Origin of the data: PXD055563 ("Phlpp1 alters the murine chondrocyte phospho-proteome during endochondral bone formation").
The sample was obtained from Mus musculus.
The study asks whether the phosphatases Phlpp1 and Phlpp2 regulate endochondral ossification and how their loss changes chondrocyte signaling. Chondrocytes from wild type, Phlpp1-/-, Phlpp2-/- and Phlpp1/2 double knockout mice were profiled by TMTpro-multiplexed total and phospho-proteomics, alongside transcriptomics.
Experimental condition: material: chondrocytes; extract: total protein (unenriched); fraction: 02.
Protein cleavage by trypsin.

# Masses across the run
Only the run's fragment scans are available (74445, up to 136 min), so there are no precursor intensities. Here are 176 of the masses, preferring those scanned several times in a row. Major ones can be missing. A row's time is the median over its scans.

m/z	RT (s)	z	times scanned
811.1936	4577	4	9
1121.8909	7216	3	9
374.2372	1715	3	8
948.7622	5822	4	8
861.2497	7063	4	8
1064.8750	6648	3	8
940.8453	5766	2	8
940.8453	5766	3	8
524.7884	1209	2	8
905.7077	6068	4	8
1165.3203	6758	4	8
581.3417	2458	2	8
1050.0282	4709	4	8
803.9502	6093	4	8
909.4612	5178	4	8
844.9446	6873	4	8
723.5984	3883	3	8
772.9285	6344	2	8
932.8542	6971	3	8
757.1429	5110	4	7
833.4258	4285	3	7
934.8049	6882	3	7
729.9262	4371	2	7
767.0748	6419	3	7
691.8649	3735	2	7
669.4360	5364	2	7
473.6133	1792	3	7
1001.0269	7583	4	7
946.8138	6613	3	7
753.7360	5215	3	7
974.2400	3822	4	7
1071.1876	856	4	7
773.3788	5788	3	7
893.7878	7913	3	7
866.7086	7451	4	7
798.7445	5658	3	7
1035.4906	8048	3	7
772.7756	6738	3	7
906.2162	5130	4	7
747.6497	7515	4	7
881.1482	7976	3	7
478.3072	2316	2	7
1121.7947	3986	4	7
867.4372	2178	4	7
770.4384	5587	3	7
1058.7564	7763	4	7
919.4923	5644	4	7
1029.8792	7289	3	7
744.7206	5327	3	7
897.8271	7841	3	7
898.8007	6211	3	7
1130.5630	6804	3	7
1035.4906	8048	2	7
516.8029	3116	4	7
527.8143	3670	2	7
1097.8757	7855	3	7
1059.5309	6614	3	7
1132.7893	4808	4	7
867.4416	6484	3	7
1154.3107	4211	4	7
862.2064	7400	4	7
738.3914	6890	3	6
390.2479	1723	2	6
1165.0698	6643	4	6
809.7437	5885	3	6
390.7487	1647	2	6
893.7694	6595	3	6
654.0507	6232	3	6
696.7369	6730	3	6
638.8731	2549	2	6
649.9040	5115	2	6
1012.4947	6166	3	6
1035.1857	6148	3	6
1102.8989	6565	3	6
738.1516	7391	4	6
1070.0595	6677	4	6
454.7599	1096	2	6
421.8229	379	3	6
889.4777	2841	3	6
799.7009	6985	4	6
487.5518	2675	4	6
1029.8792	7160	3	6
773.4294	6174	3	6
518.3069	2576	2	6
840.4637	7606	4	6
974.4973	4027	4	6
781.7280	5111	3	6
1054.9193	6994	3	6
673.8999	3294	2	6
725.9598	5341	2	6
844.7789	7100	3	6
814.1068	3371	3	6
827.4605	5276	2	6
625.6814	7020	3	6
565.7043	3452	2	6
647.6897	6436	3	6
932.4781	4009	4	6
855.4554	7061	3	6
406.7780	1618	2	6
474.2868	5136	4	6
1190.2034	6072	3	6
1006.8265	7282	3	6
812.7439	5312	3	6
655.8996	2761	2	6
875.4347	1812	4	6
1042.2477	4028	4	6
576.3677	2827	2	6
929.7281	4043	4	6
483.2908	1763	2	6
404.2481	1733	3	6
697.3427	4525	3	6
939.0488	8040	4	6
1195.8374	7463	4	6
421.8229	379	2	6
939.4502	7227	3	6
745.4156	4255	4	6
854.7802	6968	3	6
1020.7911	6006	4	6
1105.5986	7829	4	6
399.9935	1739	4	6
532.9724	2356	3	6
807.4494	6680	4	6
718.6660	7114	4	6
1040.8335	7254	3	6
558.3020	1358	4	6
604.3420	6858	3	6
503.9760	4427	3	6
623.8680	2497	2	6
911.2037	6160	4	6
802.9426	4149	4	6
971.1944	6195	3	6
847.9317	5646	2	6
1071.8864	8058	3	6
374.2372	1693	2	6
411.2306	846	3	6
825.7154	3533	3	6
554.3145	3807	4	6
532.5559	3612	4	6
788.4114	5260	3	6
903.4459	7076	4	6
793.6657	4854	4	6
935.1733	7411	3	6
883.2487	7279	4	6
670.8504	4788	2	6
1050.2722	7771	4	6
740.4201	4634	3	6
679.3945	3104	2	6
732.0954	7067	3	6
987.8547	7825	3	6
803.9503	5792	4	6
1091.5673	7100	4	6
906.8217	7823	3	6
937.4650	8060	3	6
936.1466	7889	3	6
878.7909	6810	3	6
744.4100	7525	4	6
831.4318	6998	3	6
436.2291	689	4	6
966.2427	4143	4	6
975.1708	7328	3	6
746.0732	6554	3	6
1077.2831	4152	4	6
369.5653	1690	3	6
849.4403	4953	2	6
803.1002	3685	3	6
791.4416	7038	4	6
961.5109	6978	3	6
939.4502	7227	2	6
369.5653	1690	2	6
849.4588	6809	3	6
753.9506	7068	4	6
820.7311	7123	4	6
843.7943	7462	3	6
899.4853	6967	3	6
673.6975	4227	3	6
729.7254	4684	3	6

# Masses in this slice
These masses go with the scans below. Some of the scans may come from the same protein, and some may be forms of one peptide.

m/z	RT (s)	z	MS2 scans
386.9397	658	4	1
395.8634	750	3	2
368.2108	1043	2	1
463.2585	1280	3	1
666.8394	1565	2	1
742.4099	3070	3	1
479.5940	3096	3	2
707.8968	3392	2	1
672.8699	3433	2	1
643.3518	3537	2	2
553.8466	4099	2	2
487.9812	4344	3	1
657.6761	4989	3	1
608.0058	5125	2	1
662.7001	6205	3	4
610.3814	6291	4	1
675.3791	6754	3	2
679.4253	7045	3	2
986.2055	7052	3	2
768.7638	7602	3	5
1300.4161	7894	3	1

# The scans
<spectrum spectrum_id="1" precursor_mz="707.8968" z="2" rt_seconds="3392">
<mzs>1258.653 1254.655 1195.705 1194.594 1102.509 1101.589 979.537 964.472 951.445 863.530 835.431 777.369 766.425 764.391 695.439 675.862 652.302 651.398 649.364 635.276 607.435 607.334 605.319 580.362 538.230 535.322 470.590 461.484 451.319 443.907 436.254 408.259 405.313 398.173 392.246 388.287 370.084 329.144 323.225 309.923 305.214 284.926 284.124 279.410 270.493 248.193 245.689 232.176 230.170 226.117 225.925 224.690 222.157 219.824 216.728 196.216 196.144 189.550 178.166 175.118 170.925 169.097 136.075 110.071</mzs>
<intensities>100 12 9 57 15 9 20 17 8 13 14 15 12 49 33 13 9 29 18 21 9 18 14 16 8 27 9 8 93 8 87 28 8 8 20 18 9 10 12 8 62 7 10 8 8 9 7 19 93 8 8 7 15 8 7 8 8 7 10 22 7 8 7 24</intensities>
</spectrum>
Fragment annotation: 305.21 intact tag, 329.14 int. VND, 408.26 a_1, 436.25 b_1, 451.32 y_1, 535.32 b_2, 580.36 y_2, 649.36 b_3, 651.40 y_3, 764.39 b_4, 766.43 y_4, 835.43 b_5, 964.47 b_6, 979.54 y_6
Likeliest peptide: (tmtpro)-MVNDAEK(tmtpro)
Confidence: 0.99

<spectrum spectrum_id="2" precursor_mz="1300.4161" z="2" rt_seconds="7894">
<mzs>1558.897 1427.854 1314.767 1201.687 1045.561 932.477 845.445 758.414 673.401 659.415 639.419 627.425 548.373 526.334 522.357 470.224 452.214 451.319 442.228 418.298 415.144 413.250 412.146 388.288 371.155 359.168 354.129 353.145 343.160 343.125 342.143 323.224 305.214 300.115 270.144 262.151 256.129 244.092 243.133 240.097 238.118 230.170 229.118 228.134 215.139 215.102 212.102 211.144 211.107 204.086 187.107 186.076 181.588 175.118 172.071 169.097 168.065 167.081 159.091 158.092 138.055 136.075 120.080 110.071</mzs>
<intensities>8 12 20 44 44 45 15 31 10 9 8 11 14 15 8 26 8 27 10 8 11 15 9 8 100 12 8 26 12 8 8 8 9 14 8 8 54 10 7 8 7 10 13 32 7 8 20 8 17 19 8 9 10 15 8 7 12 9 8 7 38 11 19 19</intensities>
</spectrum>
Fragment annotation: none made
Likeliest peptide: unknown

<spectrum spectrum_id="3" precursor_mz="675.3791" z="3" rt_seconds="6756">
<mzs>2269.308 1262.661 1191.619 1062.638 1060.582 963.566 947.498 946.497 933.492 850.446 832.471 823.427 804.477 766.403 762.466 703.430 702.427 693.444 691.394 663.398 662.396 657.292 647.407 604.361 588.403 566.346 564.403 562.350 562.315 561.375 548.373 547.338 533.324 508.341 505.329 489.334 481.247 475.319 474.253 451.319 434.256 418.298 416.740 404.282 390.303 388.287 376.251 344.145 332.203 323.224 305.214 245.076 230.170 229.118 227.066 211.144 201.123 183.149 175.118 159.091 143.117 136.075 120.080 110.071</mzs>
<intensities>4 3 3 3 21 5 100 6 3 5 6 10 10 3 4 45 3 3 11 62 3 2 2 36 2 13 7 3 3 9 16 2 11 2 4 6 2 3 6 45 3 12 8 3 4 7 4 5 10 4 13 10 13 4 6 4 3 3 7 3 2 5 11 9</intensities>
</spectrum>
Fragment annotation: 201.12 int. VE-CO, 227.07 int. ED-H2O, 229.12 int. VE, 245.08 int. ED, 305.21 intact tag, 332.20 y_3^2+, 344.15 int. VED, 390.30 a_1, 418.30 b_1, 451.32 y_1, 505.33 a_2, 533.32 b_2, 566.35 y_2, 604.36 b_3, 663.40 y_3, 703.43 b_4, 762.47 y_4, 804.48 a_5, 832.47 b_5, 947.50 b_6, 1060.58 b_7, 1191.62 b_8, 1262.66 b_9
Likeliest peptide: (tmtpro)-LDAVEDLMAVPDK(tmtpro)
Confidence: 0.99

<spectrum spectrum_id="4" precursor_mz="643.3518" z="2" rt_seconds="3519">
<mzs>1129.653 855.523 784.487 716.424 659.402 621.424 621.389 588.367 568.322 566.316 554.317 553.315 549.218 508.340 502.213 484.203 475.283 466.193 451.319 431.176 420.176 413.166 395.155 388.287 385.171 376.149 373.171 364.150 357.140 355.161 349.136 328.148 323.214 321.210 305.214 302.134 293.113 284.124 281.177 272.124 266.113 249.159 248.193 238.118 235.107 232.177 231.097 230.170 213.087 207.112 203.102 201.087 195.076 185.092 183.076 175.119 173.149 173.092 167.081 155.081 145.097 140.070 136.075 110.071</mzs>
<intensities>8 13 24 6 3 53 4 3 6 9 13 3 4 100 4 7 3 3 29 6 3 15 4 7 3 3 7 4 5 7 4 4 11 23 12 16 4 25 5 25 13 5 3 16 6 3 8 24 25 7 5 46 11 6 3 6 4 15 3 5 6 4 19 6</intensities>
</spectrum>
Fragment annotation: 136.08 Imm-Y, 145.10 int. TA-CO, 155.08 int. TA-H2O, 173.09 int. TA, 183.08 int. AE-H2O, 201.09 int. AE, 203.10 a_2, 207.11 int. AY-CO, 213.09 b_2-H2O, 231.10 b_2, 235.11 int. AY, 272.12 int. AEA, 284.12 b_3-H2O, 302.13 b_3, 305.21 intact tag, 364.15 int. EAY, 373.17 int. TAEA, 413.17 b_4-H2O, 431.18 b_4, 451.32 y_1, 484.20 b_5-H2O, 502.21 b_5, 508.34 y_2, 621.42 y_3, 784.49 y_4, 855.52 y_5
Likeliest peptide: ETAEAYLGK(tmtpro)
Confidence: 0.99

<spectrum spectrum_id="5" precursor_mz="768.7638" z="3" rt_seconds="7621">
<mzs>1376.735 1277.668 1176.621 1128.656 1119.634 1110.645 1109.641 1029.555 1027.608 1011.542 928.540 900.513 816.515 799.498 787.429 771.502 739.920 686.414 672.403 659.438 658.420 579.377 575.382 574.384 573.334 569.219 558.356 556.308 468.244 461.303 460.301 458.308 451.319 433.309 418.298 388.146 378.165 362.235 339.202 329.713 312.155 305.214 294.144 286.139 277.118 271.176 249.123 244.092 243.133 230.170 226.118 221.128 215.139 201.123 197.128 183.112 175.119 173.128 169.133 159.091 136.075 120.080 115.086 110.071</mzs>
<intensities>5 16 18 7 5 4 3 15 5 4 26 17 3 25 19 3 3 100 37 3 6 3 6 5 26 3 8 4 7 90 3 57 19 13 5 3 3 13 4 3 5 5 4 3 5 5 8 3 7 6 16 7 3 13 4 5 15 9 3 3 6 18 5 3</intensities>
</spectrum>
Fragment annotation: 120.08 Imm-F, 169.13 int. VP-CO, 173.13 int. VT-CO, 175.12 y_1, 183.11 int. VT-H2O, 197.13 int. VP, 201.12 int. VT, 215.14 int. IE-CO, 221.13 int. TF-CO, 226.12 int. PQ, 243.13 int. IE, 249.12 int. TF, 271.18 y_2-NH3, 277.12 int. FE, 286.14 int. N(deam)GI, 305.21 intact tag, 339.20 int. PQI, 362.24 b_1, 378.17 int. TFE, 433.31 a_2, 458.31 y_4, 461.30 b_2, 468.24 int. PQIE, 556.31 y_5-NH3, 558.36 b_3, 573.33 y_5, 658.42 a_4, 672.40 y_6, 686.41 b_4, 771.50 a_5, 787.43 y_7, 799.50 b_5, 900.51 y_8, 928.54 b_6, 1011.54 y_9-H2O, 1027.61 b_7, 1029.56 y_9, 1110.65 b_8-H2O, 1128.66 b_8, 1176.62 y_10, 1277.67 y_11, 1376.74 y_12
Likeliest peptide: (tmtpro)-GVPQIEVTFEIDVN(deam)GILR
Confidence: 0.50
Close rivals: (tmtpro)-GVPQIEVTFEIDVN(deam)GIIR (0.50)
The sequence fits with Ile and with Leu.

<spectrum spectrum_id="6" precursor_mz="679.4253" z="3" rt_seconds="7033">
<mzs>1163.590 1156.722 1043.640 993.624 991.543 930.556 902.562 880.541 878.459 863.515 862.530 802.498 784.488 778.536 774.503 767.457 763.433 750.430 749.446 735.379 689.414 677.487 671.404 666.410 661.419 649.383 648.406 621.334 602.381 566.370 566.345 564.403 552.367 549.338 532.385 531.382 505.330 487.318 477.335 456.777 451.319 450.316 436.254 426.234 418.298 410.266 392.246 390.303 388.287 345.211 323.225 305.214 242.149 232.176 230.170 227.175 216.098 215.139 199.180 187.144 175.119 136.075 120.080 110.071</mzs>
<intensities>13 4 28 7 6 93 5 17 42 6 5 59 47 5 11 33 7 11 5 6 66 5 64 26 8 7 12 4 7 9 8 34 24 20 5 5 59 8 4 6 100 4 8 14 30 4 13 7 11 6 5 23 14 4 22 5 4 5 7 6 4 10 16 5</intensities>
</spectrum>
Fragment annotation: 187.14 int. LT-CO, 199.18 int. IL-CO, 215.14 int. LT, 216.10 int. TN, 227.18 int. IL, 242.15 int. LQ, 305.21 intact tag, 392.25 b_1, 426.23 int. PSLQ, 451.32 y_1, 477.34 a_2, 487.32 b_2-H2O, 505.33 b_2, 552.37 y_2, 602.38 b_3, 649.38 y_3-NH3, 661.42 a_4, 666.41 y_3, 671.40 b_4-H2O, 689.41 b_4, 749.45 y_4-H2O, 750.43 y_4-NH3, 767.46 y_4, 774.50 a_5, 784.49 b_5-H2O, 802.50 b_5, 862.53 y_5-H2O, 863.52 y_5-NH3, 880.54 y_5, 902.56 a_6, 930.56 b_6, 993.62 y_6, 1043.64 b_7, 1156.72 b_8
Likeliest peptide: (tmtpro)-SLPSLQILLTNTK(tmtpro)
Confidence: 0.99

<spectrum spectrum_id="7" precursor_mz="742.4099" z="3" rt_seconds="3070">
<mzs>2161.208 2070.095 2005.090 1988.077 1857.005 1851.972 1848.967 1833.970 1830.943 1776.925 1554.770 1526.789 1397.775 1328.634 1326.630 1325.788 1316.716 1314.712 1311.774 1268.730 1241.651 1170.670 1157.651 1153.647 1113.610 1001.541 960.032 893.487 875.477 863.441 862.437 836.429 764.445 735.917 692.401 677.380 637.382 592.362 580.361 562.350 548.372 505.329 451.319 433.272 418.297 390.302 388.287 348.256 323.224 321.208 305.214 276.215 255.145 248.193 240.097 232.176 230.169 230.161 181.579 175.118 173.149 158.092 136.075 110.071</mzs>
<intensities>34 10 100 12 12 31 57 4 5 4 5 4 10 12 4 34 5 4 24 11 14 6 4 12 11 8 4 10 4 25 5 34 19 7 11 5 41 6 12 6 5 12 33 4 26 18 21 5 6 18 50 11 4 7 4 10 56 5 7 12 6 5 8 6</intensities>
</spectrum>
Fragment annotation: 305.21 intact tag, 390.30 a_1, 418.30 b_1, 451.32 y_1, 505.33 b_2, 562.35 y_2-H2O, 580.36 y_2, 592.36 b_3, 764.45 y_4-CH4SO, 836.43 b_5, 893.49 y_5-CH4SO, 1268.73 b_6, 1325.79 y_6-CH4SO, 1397.78 b_7
Likeliest peptide: (tmtpro)-LSSEDK(tmtpro)ETM(ox)EK(tmtpro)
Confidence: 0.99

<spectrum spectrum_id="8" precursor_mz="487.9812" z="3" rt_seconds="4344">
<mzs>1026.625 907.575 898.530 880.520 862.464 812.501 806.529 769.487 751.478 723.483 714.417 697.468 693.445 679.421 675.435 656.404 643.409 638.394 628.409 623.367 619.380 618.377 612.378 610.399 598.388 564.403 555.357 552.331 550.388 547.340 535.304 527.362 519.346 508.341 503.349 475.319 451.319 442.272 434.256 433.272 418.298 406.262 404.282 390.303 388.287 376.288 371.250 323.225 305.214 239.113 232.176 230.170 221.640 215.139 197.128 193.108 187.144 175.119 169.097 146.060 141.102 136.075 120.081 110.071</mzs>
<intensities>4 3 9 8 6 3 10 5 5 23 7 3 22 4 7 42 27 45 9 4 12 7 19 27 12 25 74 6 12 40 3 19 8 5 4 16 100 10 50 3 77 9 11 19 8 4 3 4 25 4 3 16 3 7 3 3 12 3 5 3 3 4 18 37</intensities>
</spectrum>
Fragment annotation: 110.07 Imm-H, 187.14 int. TL-CO, 197.13 int. TL-H2O, 215.14 int. TL, 239.11 int. HT, 305.21 intact tag, 390.30 a_1, 418.30 b_1, 451.32 y_1, 527.36 a_2, 555.36 b_2, 564.40 y_2, 628.41 a_3, 638.39 b_3-H2O, 656.40 b_3, 675.44 y_3-H2O, 693.45 y_3, 751.48 b_4-H2O, 769.49 b_4, 806.53 y_4, 880.52 b_5-H2O, 898.53 b_5, 907.58 y_5, 1026.63 y_6-H2O
Likeliest peptide: (tmtpro)-IHTLELK(tmtpro)
Confidence: 0.99

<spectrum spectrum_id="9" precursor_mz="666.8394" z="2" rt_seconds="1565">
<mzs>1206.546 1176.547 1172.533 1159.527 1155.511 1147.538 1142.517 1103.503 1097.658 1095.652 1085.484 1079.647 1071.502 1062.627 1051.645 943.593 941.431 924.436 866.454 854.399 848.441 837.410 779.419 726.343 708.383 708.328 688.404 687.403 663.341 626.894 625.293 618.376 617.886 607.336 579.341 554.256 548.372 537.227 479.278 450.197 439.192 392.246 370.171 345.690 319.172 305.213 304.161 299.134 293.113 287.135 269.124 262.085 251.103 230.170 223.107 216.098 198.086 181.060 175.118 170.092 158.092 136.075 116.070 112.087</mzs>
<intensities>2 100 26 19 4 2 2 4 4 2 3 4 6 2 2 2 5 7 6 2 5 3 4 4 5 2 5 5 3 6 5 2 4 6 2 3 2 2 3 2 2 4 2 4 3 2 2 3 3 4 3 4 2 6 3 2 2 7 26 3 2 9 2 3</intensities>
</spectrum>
Fragment annotation: 112.09 Imm-R-NH3, 136.08 Imm-Y, 158.09 y_1-NH3, 175.12 y_1, 287.14 y_2-NH3, 304.16 y_2, 305.21 intact tag, 392.25 b_1, 450.20 y_3-NH3, 479.28 b_2, 537.23 y_4-NH3, 554.26 y_4, 579.34 a_3, 607.34 b_3, 625.29 y_5, 708.33 y_6-H2O, 708.38 b_4, 726.34 y_6, 779.42 b_5, 848.44 b_6-H2O, 854.40 y_7, 866.45 b_6, 941.43 y_8
Likeliest peptide: (tmtpro)-SSQTASYER
Confidence: 0.99

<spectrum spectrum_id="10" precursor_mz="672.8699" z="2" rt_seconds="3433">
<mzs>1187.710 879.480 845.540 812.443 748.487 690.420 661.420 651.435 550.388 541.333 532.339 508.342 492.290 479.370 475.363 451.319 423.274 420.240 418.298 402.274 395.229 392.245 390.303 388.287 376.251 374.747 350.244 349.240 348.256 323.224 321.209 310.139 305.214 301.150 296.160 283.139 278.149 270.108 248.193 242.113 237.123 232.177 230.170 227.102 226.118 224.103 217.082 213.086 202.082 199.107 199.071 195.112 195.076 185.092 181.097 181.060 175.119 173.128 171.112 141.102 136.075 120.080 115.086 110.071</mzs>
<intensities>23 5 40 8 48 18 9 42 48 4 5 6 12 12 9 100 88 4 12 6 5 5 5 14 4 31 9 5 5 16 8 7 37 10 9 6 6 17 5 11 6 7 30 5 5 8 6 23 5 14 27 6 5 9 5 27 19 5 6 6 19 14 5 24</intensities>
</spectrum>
Fragment annotation: 171.11 int. PT-CO, 181.10 int. PT-H2O, 185.09 int. PD-CO, 195.11 int. PP, 199.07 b_2-H2O, 199.11 int. PT, 213.09 int. PD, 217.08 b_2, 270.11 b_3-H2O, 278.15 int. PPT-H2O, 296.16 int. PPT, 305.21 intact tag, 310.14 int. PDP, 395.23 int. PPTV, 423.27 y_5^2+, 451.32 y_1, 550.39 y_2, 651.44 y_3, 748.49 y_4, 845.54 y_5
Likeliest peptide: (ac)-SSAPDPPTVK(tmtpro)
Confidence: 0.99

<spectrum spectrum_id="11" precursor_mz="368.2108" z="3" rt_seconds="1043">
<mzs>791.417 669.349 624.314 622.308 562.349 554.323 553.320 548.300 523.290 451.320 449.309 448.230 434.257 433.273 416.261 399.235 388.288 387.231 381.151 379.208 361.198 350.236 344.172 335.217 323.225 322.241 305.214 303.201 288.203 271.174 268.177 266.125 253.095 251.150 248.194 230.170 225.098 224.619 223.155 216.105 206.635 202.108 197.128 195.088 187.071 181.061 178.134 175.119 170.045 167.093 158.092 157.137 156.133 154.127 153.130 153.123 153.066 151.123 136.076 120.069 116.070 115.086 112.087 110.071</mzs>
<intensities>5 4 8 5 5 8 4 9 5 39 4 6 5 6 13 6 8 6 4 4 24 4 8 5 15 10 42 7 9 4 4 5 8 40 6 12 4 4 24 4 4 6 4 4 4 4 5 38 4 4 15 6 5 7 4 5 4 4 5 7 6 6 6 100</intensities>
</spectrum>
Fragment annotation: 110.07 Imm-H, 223.16 a_2, 224.62 b_4-H2O^2+, 251.15 b_2, 305.21 intact tag, 361.20 b_3-H2O, 379.21 b_3, 448.23 b_4-H2O, 451.32 y_1, 562.35 y_2-H2O
Likeliest peptide: HLQSGEK(tmtpro)
Confidence: 0.80
Close rivals: something unlisted (0.20)

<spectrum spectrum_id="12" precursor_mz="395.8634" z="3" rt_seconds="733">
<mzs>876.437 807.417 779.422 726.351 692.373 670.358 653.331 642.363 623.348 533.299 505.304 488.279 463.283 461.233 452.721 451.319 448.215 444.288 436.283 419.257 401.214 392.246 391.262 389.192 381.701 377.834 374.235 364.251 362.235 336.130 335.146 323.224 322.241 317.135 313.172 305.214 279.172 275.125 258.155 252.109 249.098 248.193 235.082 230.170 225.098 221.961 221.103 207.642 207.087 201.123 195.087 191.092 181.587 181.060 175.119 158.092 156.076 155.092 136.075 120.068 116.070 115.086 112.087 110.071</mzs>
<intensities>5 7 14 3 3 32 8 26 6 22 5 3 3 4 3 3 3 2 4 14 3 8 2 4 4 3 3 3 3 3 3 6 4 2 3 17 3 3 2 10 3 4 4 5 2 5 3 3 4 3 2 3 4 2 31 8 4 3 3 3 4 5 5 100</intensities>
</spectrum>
Fragment annotation: 110.07 Imm-H, 201.12 y_2-CH4SO, 252.11 int. NH, 275.13 int. HH, 305.21 intact tag, 391.26 a_1, 419.26 b_1, 452.72 b_5-NH3^2+, 461.23 b_5^2+, 505.30 a_2, 533.30 b_2, 642.36 a_3, 653.33 b_3-NH3, 670.36 b_3, 779.42 a_4, 807.42 b_4
Likeliest peptide: (tmtpro)-NNHHNM(ox)V
Confidence: 0.90

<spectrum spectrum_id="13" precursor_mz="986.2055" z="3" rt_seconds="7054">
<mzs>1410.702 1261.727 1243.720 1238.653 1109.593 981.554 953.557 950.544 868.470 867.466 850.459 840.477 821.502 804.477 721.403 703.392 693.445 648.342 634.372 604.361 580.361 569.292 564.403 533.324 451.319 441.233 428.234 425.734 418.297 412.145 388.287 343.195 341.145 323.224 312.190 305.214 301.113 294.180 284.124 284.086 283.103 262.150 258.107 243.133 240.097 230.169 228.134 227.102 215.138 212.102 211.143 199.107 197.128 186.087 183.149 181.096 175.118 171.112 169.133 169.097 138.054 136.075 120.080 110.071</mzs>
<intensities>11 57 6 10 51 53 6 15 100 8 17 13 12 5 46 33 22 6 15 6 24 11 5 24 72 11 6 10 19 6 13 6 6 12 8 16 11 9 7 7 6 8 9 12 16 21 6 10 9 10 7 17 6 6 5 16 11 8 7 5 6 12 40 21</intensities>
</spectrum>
Fragment annotation: 120.08 Imm-F, 169.13 int. VP-CO, 171.11 int. PT-CO, 181.10 int. PT-H2O, 186.09 int. QG, 197.13 int. VP, 199.11 int. PT, 215.14 int. TL, 240.10 int. EQ-H2O, 243.13 int. LE, 258.11 int. EQ, 294.18 int. PTL-H2O, 301.11 int. QGD, 305.21 intact tag, 312.19 int. PTL, 418.30 b_1, 441.23 int. PTLE, 451.32 y_1, 533.32 b_2, 569.29 int. PTLEQ, 580.36 y_2, 634.37 b_3, 693.45 y_3, 703.39 b_4-H2O, 721.40 b_4, 804.48 y_4-NH3, 821.50 y_4, 840.48 a_5, 850.46 b_5-H2O, 868.47 b_5, 950.54 y_5, 953.56 a_6, 981.55 b_6, 1109.59 y_17-H2O^2+, 1238.65 b_8, 1243.72 y_8-H2O, 1261.73 y_8, 1410.70 b_10
Likeliest peptide: (tmtpro)-LDTSFLEQGDVSVPTLEQLEK(tmtpro)
Confidence: 0.99

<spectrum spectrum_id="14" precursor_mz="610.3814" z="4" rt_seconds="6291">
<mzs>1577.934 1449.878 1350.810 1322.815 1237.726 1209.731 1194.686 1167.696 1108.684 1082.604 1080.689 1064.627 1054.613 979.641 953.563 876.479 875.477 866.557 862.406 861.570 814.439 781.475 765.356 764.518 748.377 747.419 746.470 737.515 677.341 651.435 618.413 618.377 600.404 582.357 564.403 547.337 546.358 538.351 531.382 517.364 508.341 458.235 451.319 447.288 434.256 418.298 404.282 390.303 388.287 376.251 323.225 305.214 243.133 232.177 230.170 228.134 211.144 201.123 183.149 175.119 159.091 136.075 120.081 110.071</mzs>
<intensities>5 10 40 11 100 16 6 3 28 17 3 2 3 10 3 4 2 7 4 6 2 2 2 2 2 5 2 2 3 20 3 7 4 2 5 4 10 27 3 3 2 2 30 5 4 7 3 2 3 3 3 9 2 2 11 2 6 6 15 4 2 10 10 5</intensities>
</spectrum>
Fragment annotation: 183.15 int. PI-CO, 201.12 int. IS, 211.14 int. PI, 228.13 int. VQ, 243.13 int. EL, 305.21 intact tag, 451.32 y_1, 538.35 y_2, 651.44 y_3, 737.52 b_1, 764.52 y_4, 861.57 y_5, 866.56 b_2, 979.64 b_3, 1080.69 a_4, 1108.68 b_4, 1209.73 a_5, 1237.73 b_5, 1322.82 a_6, 1350.81 b_6, 1449.88 b_7, 1577.93 b_8
Likeliest peptide: (tmtpro)-K(tmtpro)ELEEIVQPIISK(tmtpro)
Confidence: 0.99

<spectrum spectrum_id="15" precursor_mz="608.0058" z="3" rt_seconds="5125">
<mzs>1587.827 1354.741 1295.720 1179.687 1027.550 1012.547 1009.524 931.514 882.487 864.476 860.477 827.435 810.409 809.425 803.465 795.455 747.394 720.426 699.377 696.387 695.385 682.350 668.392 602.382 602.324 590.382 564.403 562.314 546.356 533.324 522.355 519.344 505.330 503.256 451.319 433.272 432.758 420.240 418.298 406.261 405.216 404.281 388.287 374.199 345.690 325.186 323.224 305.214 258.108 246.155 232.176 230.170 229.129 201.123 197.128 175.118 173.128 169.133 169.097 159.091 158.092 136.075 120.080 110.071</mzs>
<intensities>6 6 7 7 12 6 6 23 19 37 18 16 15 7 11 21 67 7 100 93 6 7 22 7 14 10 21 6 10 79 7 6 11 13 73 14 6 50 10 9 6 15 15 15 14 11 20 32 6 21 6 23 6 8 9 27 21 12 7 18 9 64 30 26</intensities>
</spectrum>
Fragment annotation: 136.08 Imm-Y, 158.09 y_1-NH3, 169.13 int. PV-CO, 173.13 int. SI-CO, 175.12 y_1, 197.13 int. PV, 201.12 int. SI, 229.13 y_2-NH3, 246.16 y_2, 258.11 int. QE, 305.21 intact tag, 325.19 int. QPV, 405.22 y_7-H2O^2+, 420.24 b_1, 503.26 y_4, 505.33 a_2, 533.32 b_2, 602.32 y_5, 668.39 a_3, 682.35 y_6-NH3, 696.39 b_3, 699.38 y_6, 795.46 b_4, 809.43 y_7-H2O, 810.41 y_7-NH3, 827.44 y_7, 864.48 b_5-H2O, 882.49 b_5, 1027.55 y_9
Likeliest peptide: (tmtpro)-DLYVSIQPVQEAR
Confidence: 0.99

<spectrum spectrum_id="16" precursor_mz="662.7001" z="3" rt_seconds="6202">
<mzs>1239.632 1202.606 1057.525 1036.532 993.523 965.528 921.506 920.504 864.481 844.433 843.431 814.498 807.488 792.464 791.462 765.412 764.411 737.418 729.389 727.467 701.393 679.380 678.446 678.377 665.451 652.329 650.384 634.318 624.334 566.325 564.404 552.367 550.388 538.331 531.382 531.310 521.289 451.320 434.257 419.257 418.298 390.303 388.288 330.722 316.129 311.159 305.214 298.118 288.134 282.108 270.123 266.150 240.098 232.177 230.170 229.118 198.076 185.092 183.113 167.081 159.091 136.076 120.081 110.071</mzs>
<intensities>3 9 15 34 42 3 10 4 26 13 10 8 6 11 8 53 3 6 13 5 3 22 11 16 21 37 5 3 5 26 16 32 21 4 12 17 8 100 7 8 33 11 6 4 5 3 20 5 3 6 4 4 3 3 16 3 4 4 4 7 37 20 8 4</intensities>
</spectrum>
Fragment annotation: 159.09 Imm-W, 229.12 int. VE, 288.13 int. EW-CO, 298.12 int. EW-H2O, 305.21 intact tag, 316.13 int. EW, 434.26 b_1, 451.32 y_1, 521.29 b_2, 550.39 y_2, 624.33 a_3, 634.32 b_3-H2O, 652.33 b_3, 678.45 y_3, 737.42 a_4, 765.41 b_4, 807.49 y_4, 864.48 b_5, 965.53 a_6, 993.52 b_6
Likeliest peptide: (tmtpro)-ESMLVEWEQVK(tmtpro)
Confidence: 0.99
Probable second peptide in the scan: (tmtpro)-PEFLEDPSVLTK(tmtpro)/3 at m/z 661.71, with 531.31 b_2, 552.37 y_2, 665.45 y_3, 678.38 b_3, 791.46 b_4, 920.50 b_5

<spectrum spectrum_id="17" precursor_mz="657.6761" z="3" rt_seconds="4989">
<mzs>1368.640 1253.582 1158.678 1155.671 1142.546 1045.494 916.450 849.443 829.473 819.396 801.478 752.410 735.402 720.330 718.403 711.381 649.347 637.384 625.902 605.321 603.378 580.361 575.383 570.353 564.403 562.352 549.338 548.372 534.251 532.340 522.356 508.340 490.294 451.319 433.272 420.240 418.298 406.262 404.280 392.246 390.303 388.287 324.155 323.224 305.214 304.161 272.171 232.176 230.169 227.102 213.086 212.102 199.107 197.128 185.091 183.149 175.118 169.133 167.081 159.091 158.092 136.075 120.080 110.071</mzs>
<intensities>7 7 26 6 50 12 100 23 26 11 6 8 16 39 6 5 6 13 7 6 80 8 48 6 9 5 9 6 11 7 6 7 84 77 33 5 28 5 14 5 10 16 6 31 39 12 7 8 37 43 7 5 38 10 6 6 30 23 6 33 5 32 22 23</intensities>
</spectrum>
Fragment annotation: 158.09 y_1-NH3, 159.09 Imm-W, 169.13 int. PV-CO, 175.12 y_1, 197.13 int. PV, 199.11 int. PE-CO, 227.10 int. PE, 304.16 y_2, 305.21 intact tag, 324.16 int. PEP, 433.27 b_1, 490.29 b_2, 534.25 y_4, 575.38 a_3, 603.38 b_3, 720.33 y_5, 801.48 a_5, 819.40 y_6, 829.47 b_5, 916.45 y_7, 1045.49 y_8, 1142.55 y_9, 1253.58 y_10-H2O, 1368.64 y_11
Likeliest peptide: (tmtpro)-QGLPEPEPVWTEER
Confidence: 0.99

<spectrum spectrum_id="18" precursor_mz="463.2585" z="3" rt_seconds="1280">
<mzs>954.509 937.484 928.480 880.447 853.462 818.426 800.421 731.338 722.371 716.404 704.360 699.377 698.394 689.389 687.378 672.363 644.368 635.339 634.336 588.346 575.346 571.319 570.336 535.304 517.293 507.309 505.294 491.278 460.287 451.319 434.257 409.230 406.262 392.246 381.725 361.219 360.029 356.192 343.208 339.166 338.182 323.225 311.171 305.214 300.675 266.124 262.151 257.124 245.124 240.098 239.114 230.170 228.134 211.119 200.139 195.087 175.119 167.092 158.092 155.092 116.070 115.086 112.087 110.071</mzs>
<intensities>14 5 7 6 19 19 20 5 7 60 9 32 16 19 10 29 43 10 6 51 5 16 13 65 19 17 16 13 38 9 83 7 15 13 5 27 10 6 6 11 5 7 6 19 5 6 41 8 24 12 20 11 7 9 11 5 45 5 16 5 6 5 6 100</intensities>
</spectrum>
Fragment annotation: 110.07 Imm-H, 112.09 Imm-R-NH3, 158.09 y_1-NH3, 175.12 y_1, 200.14 int. QV-CO, 211.12 int. TH-CO, 228.13 int. QV, 239.11 int. TH, 245.12 y_2-NH3, 257.12 int. QQ, 262.15 y_2, 266.12 int. HQ, 305.21 intact tag, 343.21 y_3-H2O, 356.19 int. QQV, 361.22 y_3, 406.26 a_1, 434.26 b_1, 460.29 y_4, 507.31 a_2, 517.29 b_2-H2O, 535.30 b_2, 570.34 y_5-H2O, 571.32 y_5-NH3, 588.35 y_5, 644.37 a_3, 672.36 b_3, 698.39 y_6-H2O, 699.38 y_6-NH3, 716.40 y_6, 800.42 b_4, 853.46 y_7, 928.48 b_5, 937.48 y_8-NH3, 954.51 y_8
Likeliest peptide: (tmtpro)-ETHQQVVSR
Confidence: 0.99

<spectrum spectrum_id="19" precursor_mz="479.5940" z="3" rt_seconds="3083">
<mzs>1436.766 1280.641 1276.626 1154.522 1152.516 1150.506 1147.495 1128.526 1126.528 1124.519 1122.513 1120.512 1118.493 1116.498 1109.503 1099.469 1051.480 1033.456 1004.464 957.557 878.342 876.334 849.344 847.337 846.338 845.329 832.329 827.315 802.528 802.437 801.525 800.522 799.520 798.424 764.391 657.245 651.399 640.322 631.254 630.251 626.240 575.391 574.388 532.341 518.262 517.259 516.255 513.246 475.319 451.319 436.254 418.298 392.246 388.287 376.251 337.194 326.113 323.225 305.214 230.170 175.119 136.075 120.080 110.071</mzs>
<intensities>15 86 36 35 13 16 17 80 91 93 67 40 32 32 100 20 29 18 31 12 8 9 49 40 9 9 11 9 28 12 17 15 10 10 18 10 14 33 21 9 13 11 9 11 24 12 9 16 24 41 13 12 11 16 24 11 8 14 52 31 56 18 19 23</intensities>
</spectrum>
Fragment annotation: none made
Likeliest peptide: no confident match

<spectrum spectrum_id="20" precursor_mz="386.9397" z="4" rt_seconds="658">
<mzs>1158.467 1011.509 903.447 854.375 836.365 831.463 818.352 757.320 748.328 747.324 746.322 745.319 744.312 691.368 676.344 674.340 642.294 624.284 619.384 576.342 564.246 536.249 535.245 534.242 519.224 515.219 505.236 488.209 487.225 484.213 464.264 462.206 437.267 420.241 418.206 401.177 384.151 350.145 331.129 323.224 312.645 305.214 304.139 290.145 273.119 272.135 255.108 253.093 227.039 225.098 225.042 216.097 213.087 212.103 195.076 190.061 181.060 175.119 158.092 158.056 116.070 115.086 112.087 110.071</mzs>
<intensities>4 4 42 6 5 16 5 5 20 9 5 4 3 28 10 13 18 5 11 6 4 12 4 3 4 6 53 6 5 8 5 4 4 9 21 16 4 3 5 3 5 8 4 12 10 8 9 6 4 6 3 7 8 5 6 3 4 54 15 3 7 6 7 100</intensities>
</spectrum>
Fragment annotation: 110.07 Imm-H, 112.09 Imm-R-NH3, 158.09 y_1-NH3, 175.12 y_1, 213.09 int. DP, 216.10 int. SQ, 225.10 int. HS, 253.09 int. DH, 272.14 y_2-H2O, 273.12 y_2-NH3, 290.15 y_2, 305.21 intact tag, 312.65 y_5-H2O^2+, 350.15 int. PDH, 401.18 y_3-NH3, 418.21 y_3, 420.24 b_1, 484.21 int. RDPD, 487.23 y_4-H2O, 488.21 y_4-NH3, 505.24 y_4, 576.34 b_2, 624.28 y_5-H2O, 642.29 y_5, 674.34 b_3-NH3, 691.37 b_3, 757.32 y_6, 836.37 y_7-H2O, 854.38 y_7, 903.45 b_5
Likeliest peptide: (tmtpro)-DRDPDHSQDR
Confidence: 0.99

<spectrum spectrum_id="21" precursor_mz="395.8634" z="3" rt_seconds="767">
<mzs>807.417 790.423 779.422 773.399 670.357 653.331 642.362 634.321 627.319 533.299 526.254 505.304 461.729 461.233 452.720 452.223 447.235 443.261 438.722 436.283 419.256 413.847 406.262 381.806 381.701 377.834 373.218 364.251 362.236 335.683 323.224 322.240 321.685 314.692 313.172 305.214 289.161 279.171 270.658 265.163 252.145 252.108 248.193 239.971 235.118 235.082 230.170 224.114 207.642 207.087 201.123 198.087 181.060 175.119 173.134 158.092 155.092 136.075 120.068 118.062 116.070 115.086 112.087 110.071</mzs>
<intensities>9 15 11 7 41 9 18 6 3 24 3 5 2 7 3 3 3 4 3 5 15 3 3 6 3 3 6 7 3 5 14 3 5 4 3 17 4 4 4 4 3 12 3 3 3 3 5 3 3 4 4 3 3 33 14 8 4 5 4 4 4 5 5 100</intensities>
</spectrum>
The same precursor as scan 12. The peaks in common include that scan's b_1, b_2, b_3, b_4 and b_5^2+.
Fragment annotation: 110.07 Imm-H, 201.12 y_2-CH4SO, 224.11 int. NH-CO, 252.11 int. NH, 305.21 intact tag, 335.68 b_3^2+, 419.26 b_1, 452.22 b_5-H2O^2+, 452.72 b_5-NH3^2+, 461.23 b_5^2+, 505.30 a_2, 533.30 b_2, 642.36 a_3, 653.33 b_3-NH3, 670.36 b_3, 779.42 a_4, 807.42 b_4
Likeliest peptide: (tmtpro)-NNHHNM(ox)V
Confidence: 0.85
Close rivals: something unlisted (0.15)

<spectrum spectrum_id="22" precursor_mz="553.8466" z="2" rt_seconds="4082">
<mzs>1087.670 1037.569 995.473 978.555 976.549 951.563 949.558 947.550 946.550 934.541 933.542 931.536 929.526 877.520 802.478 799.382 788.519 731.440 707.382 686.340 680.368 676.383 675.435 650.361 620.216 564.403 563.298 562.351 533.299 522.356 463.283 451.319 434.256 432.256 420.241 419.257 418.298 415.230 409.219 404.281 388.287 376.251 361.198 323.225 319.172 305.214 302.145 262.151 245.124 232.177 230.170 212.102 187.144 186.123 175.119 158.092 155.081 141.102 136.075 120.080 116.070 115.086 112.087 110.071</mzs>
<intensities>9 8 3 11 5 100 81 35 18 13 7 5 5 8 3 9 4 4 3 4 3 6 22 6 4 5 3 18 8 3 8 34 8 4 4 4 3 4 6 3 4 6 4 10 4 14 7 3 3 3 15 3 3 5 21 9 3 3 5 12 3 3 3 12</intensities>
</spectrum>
Fragment annotation: 112.09 Imm-R-NH3, 158.09 y_1-NH3, 175.12 y_1, 245.12 y_2-NH3, 262.15 y_2, 302.15 y_3-NH3, 305.21 intact tag, 319.17 y_3, 376.25 b_1, 415.23 y_4-NH3, 432.26 y_4, 463.28 b_2, 562.35 b_3, 675.44 b_4, 731.44 y_7, 788.52 b_5
Likeliest peptide: (tmtpro)-ASVLLGSR
Confidence: 0.99

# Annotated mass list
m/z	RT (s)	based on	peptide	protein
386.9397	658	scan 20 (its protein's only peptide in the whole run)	(tmtpro)-DRDPDHSQDR	Cdc42ep1 (rests on one peptide)
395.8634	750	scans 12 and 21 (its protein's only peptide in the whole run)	(tmtpro)-NNHHNM(ox)V	Plpp3 (rests on one peptide)
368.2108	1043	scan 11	HLQSGEK(tmtpro) (uncertain)	Ccar2, if the peptide is right
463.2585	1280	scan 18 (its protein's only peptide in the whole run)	(tmtpro)-ETHQQVVSR	Nherf1 (rests on one peptide)
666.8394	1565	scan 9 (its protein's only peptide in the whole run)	(tmtpro)-SSQTASYER	Ppp1r13l (rests on one peptide)
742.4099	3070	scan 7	(tmtpro)-LSSEDK(tmtpro)ETM(ox)EK(tmtpro)	Hspa5
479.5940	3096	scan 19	no label	-
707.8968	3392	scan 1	(tmtpro)-MVNDAEK(tmtpro)	Hspa5
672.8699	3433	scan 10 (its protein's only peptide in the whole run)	(ac)-SSAPDPPTVK(tmtpro)	Smim8 (rests on one peptide)
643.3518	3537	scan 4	ETAEAYLGK(tmtpro)	Hspa5
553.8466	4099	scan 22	(tmtpro)-ASVLLGSR	Nup93
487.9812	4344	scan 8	(tmtpro)-IHTLELK(tmtpro)	Ccar2
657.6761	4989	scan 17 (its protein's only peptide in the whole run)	(tmtpro)-QGLPEPEPVWTEER	Luzp1 (rests on one peptide)
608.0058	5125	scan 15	(tmtpro)-DLYVSIQPVQEAR	RtcA
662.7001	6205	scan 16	(tmtpro)-ESMLVEWEQVK(tmtpro)	Nup93
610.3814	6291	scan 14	(tmtpro)-K(tmtpro)ELEEIVQPIISK(tmtpro)	Hspa5
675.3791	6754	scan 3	(tmtpro)-LDAVEDLMAVPDK(tmtpro)	Msh6
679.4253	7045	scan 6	(tmtpro)-SLPSLQILLTNTK(tmtpro)	Mvk
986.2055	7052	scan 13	(tmtpro)-LDTSFLEQGDVSVPTLEQLEK(tmtpro)	Mvk
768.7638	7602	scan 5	(tmtpro)-GVPQIEVTFEIDVN(deam)GILR (I or L uncertain)	Hspa5
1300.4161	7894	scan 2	no label	-

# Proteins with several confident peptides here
- Scans 1, 4, 5, 7 and 14: 5 peptides of Endoplasmic reticulum chaperone BiP (Hspa5, P20029). These scans cover residues 156-164, 494-511, 542-548, 587-597 and 622-634 of its 655 residues.
- Scans 6 and 13: 2 peptides of Mevalonate kinase (Mvk, Q9R008). These scans cover residues 70-90 and 226-238 of its 395 residues.
- Scans 16 and 22: 2 peptides of Nuclear pore complex protein Nup93 (Nup93, Q8BJ71). These scans cover residues 60-67 and 131-141 of its 819 residues.